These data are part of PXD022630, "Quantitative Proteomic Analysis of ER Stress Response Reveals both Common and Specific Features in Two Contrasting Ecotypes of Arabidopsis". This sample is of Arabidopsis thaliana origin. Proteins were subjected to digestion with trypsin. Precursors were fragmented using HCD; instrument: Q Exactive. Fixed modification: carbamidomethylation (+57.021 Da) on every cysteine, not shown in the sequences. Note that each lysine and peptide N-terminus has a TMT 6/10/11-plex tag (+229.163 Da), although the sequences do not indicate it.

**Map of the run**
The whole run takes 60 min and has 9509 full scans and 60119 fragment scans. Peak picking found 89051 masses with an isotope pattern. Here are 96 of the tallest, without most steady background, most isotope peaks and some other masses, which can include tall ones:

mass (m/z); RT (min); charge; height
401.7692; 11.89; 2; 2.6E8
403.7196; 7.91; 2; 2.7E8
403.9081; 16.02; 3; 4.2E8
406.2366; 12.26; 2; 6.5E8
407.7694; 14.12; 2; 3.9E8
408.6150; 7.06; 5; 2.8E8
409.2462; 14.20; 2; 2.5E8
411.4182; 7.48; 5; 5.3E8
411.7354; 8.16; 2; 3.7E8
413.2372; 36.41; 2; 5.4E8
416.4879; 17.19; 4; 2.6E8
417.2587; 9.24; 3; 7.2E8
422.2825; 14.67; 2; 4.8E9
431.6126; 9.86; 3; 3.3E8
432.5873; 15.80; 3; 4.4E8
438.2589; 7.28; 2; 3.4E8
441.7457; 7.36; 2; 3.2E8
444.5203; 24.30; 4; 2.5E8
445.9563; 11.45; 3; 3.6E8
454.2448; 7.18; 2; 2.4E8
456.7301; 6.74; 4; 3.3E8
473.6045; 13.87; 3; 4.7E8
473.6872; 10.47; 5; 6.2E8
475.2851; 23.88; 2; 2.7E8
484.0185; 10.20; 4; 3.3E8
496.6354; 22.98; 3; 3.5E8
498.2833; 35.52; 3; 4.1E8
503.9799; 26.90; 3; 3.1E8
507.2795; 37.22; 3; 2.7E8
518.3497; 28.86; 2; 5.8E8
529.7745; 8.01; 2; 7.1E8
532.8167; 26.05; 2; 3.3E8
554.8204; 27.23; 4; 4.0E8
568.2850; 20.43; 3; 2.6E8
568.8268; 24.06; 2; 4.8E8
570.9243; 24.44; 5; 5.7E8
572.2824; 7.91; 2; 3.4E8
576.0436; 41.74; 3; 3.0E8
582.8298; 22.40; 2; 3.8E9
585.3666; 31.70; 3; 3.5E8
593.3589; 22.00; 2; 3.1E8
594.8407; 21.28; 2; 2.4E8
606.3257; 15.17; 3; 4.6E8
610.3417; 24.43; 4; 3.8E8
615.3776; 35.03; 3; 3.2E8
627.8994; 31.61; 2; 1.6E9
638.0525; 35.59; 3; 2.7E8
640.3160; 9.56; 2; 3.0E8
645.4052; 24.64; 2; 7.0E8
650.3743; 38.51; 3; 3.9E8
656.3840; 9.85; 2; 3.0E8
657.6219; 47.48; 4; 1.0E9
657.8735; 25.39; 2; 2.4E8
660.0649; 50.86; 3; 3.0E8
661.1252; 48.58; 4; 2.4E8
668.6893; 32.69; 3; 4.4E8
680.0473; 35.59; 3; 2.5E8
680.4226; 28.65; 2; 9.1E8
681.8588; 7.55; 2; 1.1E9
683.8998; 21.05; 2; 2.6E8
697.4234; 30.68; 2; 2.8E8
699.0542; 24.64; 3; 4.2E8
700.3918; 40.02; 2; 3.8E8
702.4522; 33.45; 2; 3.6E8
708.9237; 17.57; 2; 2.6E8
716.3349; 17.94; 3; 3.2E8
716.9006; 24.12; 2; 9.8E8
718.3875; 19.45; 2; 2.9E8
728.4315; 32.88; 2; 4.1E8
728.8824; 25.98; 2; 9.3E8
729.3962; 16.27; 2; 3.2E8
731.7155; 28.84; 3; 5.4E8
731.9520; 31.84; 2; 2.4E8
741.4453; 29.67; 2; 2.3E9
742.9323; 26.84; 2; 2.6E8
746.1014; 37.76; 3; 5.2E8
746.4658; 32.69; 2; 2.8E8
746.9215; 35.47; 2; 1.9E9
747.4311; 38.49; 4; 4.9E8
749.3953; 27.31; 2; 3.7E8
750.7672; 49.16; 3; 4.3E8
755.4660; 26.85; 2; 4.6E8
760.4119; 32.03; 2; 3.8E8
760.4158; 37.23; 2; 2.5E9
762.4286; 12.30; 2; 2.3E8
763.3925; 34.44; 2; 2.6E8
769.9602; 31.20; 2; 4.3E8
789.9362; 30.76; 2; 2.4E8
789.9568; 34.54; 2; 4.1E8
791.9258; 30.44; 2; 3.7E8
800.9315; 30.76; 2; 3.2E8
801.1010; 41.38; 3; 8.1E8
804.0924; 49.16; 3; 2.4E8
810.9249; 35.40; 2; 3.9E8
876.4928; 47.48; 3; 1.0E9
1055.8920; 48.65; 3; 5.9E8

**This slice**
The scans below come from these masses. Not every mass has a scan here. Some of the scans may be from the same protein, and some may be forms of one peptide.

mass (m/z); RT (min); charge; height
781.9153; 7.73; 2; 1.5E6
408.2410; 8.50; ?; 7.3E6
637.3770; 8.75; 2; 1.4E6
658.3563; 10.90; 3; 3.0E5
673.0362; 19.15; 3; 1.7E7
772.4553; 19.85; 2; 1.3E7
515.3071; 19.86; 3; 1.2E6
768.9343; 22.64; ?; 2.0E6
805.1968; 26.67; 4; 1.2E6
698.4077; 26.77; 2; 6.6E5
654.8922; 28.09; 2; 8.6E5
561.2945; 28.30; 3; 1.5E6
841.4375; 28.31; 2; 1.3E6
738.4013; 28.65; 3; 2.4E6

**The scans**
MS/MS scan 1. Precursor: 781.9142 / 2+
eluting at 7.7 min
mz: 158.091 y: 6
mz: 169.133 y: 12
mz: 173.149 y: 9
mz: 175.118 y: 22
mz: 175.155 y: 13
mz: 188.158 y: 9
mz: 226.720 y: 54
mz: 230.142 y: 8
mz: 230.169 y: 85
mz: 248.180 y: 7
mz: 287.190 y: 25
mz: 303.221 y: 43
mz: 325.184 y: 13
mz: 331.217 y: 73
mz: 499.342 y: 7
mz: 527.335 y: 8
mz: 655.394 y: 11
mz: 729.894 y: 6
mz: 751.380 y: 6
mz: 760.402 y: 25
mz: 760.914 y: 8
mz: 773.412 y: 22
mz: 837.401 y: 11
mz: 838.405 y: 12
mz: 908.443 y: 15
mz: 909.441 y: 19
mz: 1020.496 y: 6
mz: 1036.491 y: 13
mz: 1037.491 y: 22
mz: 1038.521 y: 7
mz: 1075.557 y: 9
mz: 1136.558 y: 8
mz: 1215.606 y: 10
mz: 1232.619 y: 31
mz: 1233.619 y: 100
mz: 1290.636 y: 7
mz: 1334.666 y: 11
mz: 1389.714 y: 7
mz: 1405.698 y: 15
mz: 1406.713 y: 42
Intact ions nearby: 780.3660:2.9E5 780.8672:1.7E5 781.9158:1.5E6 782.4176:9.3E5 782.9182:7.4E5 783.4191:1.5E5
Matched peaks:
175.118 y1 +R
837.401 y8
908.443 y9 +A
1036.491 y10 +Q
1232.619 y12 +PV
331.217 b1 +T
527.335 b3 +PV
655.394 b4 +Q
158.091 y1-NH3
303.221 a1
499.342 a3
773.412 precursor-NH3^2
325.184 int PVQ
230.169 cleaved tag
838.405 y8 isotope
Top hit: TPVQASSSSVQSR [0.90]
Protein: RING-type E3 ubiquitin transferase (AT9943_LOCUS14288, A0A7G2EW26)

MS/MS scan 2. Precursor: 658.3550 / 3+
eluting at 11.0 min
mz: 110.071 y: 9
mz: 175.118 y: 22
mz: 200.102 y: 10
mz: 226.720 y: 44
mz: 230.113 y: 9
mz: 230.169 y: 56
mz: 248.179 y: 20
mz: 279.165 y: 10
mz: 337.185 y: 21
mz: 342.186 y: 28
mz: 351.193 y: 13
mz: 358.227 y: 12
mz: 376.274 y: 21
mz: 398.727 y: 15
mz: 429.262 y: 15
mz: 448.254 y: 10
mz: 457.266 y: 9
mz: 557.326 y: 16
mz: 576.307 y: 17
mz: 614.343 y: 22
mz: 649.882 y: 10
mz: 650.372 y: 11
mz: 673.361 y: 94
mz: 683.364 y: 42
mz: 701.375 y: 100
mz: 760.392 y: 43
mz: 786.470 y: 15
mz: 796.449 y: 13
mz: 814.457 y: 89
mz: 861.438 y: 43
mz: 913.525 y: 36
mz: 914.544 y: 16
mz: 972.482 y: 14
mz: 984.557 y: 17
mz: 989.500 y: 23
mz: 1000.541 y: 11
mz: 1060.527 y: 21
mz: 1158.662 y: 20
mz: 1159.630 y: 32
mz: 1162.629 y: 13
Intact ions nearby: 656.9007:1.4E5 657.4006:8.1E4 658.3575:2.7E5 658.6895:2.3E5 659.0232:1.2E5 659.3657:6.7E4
Matched peaks:
175.118 y1 +R
448.254 y4 +SSV
576.307 y6 +GA
673.361 y7 +P
337.185 y7^2
760.392 y8 +S
861.438 y9 +T
989.500 y10 +Q
1060.527 y11 +A
358.227 b1 +Q
429.262 b2 +A
557.326 b3 +Q
614.343 b4 +G
701.375 b5 +S
814.457 b6 +I
913.525 b7 +V
984.557 b8 +A
972.482 y10-NH3
683.364 b5-H2O
796.449 b6-H2O
786.470 a6
200.102 int AQ
230.113 int QT
230.169 cleaved tag
Top hit: QAQGSIVAQTSPGASSVR [0.99]
Protein: Basic leucine zipper 25 (BZIP25, Q9M1G6)

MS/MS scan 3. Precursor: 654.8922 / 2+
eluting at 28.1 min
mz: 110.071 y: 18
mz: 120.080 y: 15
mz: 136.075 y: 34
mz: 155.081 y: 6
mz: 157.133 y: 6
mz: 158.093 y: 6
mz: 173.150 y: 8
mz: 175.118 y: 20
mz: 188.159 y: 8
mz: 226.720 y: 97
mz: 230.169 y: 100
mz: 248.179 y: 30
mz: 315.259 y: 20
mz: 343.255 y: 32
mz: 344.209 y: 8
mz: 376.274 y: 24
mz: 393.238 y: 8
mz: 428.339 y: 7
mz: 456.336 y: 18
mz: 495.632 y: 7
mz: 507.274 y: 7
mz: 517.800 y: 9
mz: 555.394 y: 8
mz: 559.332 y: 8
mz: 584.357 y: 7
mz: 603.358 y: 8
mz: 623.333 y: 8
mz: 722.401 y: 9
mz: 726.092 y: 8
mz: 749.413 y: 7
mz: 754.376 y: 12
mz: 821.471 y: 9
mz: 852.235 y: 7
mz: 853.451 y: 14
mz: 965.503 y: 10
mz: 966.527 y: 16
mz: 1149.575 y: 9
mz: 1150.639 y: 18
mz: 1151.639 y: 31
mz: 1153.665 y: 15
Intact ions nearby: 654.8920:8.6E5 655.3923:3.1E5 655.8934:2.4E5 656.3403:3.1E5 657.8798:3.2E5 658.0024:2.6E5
Matched peaks:
376.274 y1 +K
623.333 y3 +CS
754.376 y4 +M
853.451 y5 +V
966.527 y6 +I
343.255 b1 +L
456.336 b2 +I
315.259 a1
428.339 a2
230.169 cleaved tag
Top hit: LIVMCSK [0.95]
Protein: Glutamine--fructose-6-phosphate aminotransferase [isomerizing] 1 (GFAT1, Q9LIP9)

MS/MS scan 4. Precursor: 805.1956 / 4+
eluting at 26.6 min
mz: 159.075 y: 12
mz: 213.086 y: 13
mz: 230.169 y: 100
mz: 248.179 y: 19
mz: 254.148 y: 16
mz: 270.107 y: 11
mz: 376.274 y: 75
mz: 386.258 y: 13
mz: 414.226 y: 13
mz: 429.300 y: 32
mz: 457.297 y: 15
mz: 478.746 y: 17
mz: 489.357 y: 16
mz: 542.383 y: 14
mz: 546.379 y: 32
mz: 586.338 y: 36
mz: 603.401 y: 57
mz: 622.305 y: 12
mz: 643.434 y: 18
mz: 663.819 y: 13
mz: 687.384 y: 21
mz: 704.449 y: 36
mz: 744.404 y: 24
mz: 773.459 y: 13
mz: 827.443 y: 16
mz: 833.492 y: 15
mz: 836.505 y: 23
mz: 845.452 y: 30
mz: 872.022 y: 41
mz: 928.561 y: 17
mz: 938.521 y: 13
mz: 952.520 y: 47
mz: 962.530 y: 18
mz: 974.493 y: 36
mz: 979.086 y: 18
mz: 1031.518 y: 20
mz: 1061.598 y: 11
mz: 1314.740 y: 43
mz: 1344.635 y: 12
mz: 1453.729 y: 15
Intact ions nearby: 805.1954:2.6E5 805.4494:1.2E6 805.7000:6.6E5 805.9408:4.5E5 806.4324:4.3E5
Matched peaks:
376.274 y1 +K
489.357 y2 +I
546.379 y3 +G
603.401 y4 +G
704.449 y5 +T
833.492 y6 +E
962.530 y7 +E
1061.598 y8 +V
1314.740 y11 +PGV
836.505 y12^2 +K
872.022 y13^2 +A
928.561 y14^2 +I
979.086 y15^2 +T
386.258 b2 +VG
457.297 b3 +A
586.338 b4 +E
687.384 b5 +T
744.404 b6 +G
845.452 b7 +T
974.493 b8 +E
1031.518 b9 +G
952.520 b15^2
827.443 b7-H2O
1344.635 b12-H2O
429.300 a3
159.075 int TG
254.148 int PGV
542.383 int IAK
643.434 int TIAK
230.169 cleaved tag
Top hit: VGAETGTEGTETIAKPGVVEETGGIK [0.99]
Protein: Transmembrane protein (AN1_LOCUS21143, A0A654FY31)

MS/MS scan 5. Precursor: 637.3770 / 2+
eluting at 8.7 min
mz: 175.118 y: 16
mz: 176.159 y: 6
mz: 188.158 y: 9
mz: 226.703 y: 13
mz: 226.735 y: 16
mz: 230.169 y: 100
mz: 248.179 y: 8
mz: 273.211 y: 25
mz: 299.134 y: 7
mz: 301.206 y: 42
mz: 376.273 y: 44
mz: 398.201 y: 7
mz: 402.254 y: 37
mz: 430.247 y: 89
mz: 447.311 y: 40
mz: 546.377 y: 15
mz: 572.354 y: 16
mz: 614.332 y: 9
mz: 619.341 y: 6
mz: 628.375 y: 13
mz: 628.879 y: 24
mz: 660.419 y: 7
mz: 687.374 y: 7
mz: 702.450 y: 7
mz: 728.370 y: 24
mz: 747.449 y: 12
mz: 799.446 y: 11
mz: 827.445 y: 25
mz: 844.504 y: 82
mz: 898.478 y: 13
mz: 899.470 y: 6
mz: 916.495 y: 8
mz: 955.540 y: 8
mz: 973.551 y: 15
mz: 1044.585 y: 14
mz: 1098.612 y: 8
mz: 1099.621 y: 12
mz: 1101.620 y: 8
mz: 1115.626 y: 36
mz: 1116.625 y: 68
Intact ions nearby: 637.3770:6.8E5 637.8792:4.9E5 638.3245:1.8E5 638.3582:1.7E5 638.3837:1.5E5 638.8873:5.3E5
Matched peaks:
376.273 y1 +K
447.311 y2 +A
546.377 y3 +V
660.419 y4 +N
747.449 y5 +S
844.504 y6 +P
973.551 y7 +E
301.206 b1 +A
430.247 b2 +E
614.332 b4 +PS
728.370 b5 +N
827.445 b6 +V
898.478 b7 +A
955.540 y7-H2O
273.211 a1
402.254 a2
799.446 a6
628.375 precursor-H2O^2
299.134 int PSN
398.201 int PSNV
230.169 cleaved tag
899.470 b7 isotope
Top hit: AEPSNVAK [0.99]
Protein: Farnesyl pyrophosphate synthase 2 (FPS2, Q43315)

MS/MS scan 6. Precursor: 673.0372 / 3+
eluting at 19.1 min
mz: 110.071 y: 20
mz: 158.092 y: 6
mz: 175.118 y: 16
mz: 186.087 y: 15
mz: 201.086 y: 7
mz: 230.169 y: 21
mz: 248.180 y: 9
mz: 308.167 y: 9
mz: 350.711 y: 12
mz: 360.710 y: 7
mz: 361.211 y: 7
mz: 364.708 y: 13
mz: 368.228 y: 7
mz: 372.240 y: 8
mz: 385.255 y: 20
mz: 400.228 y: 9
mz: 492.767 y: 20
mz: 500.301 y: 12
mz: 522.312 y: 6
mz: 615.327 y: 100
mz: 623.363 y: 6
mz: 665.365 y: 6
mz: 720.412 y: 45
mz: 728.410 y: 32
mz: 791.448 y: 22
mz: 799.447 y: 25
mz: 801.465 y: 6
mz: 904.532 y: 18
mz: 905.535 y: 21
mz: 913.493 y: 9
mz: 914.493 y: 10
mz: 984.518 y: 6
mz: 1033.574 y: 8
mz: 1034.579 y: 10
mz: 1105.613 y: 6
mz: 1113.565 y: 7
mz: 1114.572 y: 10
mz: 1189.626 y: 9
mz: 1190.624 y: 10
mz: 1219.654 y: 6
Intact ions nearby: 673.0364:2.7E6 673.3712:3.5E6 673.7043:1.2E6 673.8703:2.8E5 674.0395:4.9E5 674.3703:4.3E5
Matched peaks:
175.118 y1 +R
385.255 y3 +PI
522.312 y4 +H
623.363 y5 +T
720.412 y6 +P
360.710 y6^2
791.448 y7 +A
904.532 y8 +L
1033.574 y9 +E
372.240 b2 +AA
500.301 b3 +Q
615.327 b4 +D
728.410 b5 +I
799.447 b6 +A
913.493 b7 +N
984.518 b8 +A
1113.565 b9 +E
158.092 y1-NH3
368.228 y3-NH3
186.087 int AN
201.086 int AE
110.071 immonium H
230.169 cleaved tag
914.493 b7 isotope
1114.572 b9 isotope
Top hit: AAQDIANAELAPTHPIR [0.99]
Protein: 14-3-3-like protein GF14 phi (GRF4, P46077)

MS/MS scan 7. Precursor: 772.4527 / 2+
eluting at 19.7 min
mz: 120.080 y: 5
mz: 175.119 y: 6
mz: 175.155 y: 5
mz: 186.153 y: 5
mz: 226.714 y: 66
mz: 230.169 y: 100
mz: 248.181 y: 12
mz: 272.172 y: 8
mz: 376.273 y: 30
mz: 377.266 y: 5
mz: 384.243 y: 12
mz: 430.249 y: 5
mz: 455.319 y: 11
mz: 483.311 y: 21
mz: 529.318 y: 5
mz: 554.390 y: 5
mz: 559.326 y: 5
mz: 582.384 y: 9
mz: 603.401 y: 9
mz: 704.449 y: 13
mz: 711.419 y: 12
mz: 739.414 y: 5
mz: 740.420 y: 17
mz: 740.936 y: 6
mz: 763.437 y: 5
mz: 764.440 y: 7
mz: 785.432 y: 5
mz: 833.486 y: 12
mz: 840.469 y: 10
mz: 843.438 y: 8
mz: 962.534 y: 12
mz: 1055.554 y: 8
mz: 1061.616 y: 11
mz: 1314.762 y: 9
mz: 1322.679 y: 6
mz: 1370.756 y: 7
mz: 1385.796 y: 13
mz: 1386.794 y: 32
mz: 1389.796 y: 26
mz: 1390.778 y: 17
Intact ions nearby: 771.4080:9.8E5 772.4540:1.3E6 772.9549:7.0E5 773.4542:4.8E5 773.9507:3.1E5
Against scan 4, the neutral mass is about 1673.86 Da lighter. Shared peaks include scan 4's y1, y4, y5, y6, y7 and y8.
Matched peaks:
376.273 y1 +K
603.401 y4 +GGI
704.449 y5 +T
833.486 y6 +E
962.534 y7 +E
1061.616 y8 +V
384.243 b2 +PG
483.311 b3 +V
582.384 b4 +V
711.419 b5 +E
840.469 b6 +E
1055.554 b9 +TGG
455.319 a3
554.390 a4
230.169 cleaved tag
Top hit: PGVVEETGGIK [0.99]
Protein: Transmembrane protein (AN1_LOCUS21143, A0A654FY31)

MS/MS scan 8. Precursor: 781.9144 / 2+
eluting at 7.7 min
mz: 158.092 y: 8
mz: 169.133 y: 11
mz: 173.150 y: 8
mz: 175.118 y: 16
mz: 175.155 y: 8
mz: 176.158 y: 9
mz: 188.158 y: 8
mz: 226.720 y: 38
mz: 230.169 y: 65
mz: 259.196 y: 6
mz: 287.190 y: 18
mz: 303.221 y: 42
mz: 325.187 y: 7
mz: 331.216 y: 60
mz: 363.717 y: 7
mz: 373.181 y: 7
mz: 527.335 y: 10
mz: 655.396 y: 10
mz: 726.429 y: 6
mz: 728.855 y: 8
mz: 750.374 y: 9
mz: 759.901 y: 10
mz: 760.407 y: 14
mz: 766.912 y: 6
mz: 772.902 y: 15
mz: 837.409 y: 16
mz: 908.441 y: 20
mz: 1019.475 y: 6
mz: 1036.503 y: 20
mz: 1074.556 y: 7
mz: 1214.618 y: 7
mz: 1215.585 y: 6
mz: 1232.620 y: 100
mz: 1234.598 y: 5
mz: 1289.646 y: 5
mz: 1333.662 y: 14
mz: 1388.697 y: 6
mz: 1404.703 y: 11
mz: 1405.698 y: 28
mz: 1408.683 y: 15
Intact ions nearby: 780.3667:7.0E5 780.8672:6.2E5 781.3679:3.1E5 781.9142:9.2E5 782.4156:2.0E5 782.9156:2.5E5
The same precursor as scan 1 and at about the same time. The peaks in common include that scan's b1, b3, b4, y1, y8, y9, y10 and y12.
Matched peaks:
175.118 y1 +R
750.374 y7
837.409 y8 +S
908.441 y9 +A
1036.503 y10 +Q
1232.620 y12 +PV
331.216 b1 +T
527.335 b3 +PV
655.396 b4 +Q
726.429 b5 +A
1074.556 b9
1388.697 b12 +VQS
158.092 y1-NH3
373.181 y3-NH3
1019.475 y10-NH3
1214.618 y12-H2O
1215.585 y12-NH3
303.221 a1
772.902 precursor-H2O^2
325.187 int PVQ
230.169 cleaved tag
Top hit: TPVQASSSSVQSR [0.99]
Protein: RING-type E3 ubiquitin transferase (AT9943_LOCUS14288, A0A7G2EW26)

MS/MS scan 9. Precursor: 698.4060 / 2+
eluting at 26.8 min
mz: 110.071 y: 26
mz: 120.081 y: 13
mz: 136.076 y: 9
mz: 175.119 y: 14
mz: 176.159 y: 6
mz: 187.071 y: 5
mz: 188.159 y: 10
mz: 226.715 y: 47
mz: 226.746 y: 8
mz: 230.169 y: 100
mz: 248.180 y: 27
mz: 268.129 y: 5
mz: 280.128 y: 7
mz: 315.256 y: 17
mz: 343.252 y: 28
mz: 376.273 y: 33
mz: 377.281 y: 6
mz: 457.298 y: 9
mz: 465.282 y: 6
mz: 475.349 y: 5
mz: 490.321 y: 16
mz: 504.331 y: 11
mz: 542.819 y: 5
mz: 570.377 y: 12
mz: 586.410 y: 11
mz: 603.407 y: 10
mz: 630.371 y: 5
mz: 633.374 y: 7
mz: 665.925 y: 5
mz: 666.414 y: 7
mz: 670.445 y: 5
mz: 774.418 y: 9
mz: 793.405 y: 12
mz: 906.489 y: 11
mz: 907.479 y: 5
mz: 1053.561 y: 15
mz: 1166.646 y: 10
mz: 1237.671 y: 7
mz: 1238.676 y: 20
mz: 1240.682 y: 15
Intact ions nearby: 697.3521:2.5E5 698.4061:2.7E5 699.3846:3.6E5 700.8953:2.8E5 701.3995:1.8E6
Matched peaks:
376.273 y1 +K
504.331 y2 +Q
633.374 y3 +E
793.405 y4 +C
906.489 y5 +I
1053.561 y6 +F
343.252 b1 +I
490.321 b2 +F
603.407 b3 +I
315.256 a1
120.081 immonium F
230.169 cleaved tag
377.281 y1 isotope
907.479 y5 isotope
Top hit: IFICEQK [0.98]
Protein: RING-type E3 ubiquitin transferase (AT9943_LOCUS14288, A0A7G2EW26)

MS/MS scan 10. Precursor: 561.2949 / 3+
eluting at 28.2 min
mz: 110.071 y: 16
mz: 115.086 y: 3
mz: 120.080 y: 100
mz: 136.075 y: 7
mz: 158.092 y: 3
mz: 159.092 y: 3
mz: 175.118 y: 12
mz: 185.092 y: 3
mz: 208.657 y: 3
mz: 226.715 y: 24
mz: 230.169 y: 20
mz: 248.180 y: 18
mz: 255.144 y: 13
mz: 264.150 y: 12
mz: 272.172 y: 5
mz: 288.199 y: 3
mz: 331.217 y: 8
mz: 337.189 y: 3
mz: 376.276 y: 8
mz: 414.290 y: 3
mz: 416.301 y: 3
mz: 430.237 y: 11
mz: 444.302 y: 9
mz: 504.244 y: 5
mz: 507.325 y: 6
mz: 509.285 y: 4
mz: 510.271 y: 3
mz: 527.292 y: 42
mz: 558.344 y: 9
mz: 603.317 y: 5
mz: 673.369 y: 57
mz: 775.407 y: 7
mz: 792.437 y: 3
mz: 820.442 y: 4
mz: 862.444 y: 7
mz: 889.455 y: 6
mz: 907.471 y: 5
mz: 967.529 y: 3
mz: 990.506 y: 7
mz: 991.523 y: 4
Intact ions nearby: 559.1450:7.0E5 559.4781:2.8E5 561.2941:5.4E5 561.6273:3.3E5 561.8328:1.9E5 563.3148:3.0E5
Matched peaks:
175.118 y1 +R
272.172 y2 +P
430.237 y4 +SA
527.292 y5 +P
264.150 y5^2
775.407 y7 +TF
862.444 y8 +S
331.217 b1 +T
444.302 b2 +I
558.344 b3 +N
673.369 b4 +D
820.442 b5 +F
907.471 b6 +S
158.092 y1-NH3
255.144 y2-NH3
509.285 y5-H2O
510.271 y5-NH3
889.455 b6-H2O
990.506 b7-H2O
416.301 a2
792.437 a5
185.092 int PS
120.080 immonium F
230.169 cleaved tag
991.523 b7-H2O isotope
Top hit: TINDFSTFPSAPR [0.99]
Protein: RING-type E3 ubiquitin transferase (AT9943_LOCUS14288, A0A7G2EW26)

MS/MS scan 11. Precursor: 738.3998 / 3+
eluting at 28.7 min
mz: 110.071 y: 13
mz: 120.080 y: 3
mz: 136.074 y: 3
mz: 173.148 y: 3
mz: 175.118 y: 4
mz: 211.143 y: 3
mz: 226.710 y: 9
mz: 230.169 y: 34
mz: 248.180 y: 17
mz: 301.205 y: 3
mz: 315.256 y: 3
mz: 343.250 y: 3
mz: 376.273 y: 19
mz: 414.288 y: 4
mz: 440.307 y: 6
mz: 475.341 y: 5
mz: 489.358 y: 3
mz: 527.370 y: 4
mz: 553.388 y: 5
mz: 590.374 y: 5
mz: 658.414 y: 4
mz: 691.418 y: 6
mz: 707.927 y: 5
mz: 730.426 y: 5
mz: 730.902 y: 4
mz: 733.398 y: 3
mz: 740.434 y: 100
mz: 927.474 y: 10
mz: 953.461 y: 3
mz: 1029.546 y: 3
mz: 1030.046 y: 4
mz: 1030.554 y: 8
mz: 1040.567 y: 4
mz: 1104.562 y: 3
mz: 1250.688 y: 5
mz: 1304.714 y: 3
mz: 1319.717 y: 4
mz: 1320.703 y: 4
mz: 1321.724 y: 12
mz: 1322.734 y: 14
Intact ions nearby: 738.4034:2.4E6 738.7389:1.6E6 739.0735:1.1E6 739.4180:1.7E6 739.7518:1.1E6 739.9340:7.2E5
Matched peaks:
376.273 y1 +K
475.341 y2 +V
590.374 y3 +D
691.418 y4 +T
301.205 b1 +A
414.288 b2 +L
527.370 b3 +L
658.414 b4 +M
1029.546 b8
110.071 immonium H
230.169 cleaved tag
Top hit: ALLMAGENLENHTDVK [0.99]
Protein: Farnesyl pyrophosphate synthase 2 (FPS2, Q43315)

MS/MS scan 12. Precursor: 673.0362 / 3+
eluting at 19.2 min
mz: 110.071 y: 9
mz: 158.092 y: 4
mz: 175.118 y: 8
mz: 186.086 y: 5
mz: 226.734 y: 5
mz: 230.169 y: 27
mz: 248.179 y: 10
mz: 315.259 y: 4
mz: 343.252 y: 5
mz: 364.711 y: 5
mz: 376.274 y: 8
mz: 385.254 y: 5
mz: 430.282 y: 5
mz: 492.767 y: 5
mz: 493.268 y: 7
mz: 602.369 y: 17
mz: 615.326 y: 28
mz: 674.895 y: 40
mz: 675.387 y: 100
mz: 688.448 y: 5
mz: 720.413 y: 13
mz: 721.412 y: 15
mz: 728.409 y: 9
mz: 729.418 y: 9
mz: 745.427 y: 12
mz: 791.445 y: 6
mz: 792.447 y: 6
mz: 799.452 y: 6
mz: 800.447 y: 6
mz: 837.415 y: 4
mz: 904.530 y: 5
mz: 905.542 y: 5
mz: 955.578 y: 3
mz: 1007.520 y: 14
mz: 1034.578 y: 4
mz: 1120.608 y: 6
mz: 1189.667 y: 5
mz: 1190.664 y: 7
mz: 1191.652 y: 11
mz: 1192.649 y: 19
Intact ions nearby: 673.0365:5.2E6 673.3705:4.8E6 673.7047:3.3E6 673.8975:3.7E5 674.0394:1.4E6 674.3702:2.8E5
Same precursor as scan 6 and at about the same time. Recurring here: that scan's b4, b5, b6, y1, y3, y6, y7 and y8.
Matched peaks:
175.118 y1 +R
385.254 y3 +PI
720.413 y6 +PTH
791.445 y7 +A
904.530 y8 +L
615.326 b4
728.409 b5 +I
799.452 b6 +A
158.092 y1-NH3
110.071 immonium H
230.169 cleaved tag
905.542 y8 isotope
Top hit: AAQDIANAELAPTHPIR [0.99]
Protein: 14-3-3-like protein GF14 phi (GRF4, P46077)

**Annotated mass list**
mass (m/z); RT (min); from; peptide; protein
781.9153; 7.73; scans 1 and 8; TPVQASSSSVQSR; RING-type E3 ubiquitin transferase (A0A7G2EW26)
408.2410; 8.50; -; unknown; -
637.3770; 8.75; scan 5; AEPSNVAK; FPS2
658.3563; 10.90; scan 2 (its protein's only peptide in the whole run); QAQGSIVAQTSPGASSVR; BZIP25 (rests on one peptide)
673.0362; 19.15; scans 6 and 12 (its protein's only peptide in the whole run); AAQDIANAELAPTHPIR; GRF4 (rests on one peptide)
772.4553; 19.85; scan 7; PGVVEETGGIK; Transmembrane protein (A0A654FY31)
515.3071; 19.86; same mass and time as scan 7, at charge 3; PGVVEETGGIK; Transmembrane protein (A0A654FY31)
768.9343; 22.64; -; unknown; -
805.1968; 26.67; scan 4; VGAETGTEGTETIAKPGVVEETGGIK; Transmembrane protein (A0A654FY31)
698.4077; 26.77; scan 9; IFICEQK; RING-type E3 ubiquitin transferase (A0A7G2EW26)
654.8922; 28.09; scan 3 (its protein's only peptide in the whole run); LIVMCSK; GFAT1 (rests on one peptide)
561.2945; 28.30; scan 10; TINDFSTFPSAPR; RING-type E3 ubiquitin transferase (A0A7G2EW26)
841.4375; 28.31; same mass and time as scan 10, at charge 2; TINDFSTFPSAPR; RING-type E3 ubiquitin transferase (A0A7G2EW26)
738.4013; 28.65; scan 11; ALLMAGENLENHTDVK; FPS2

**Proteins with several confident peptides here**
- Scans 1, 8, 9 and 10: 3 peptides of RING-type E3 ubiquitin transferase (AT9943_LOCUS14288, A0A7G2EW26). These scans cover residues 64-76, 160-166 and 484-496 of its 812 residues.
- Scans 4 and 7: 2 peptides of Transmembrane protein (AN1_LOCUS21143, A0A654FY31). These scans cover residues 66-91 of its 93 residues.
- Scans 5 and 11: 2 peptides of Farnesyl pyrophosphate synthase 2 (FPS2, Q43315). These scans cover residues 203-218 and 282-289 of its 342 residues.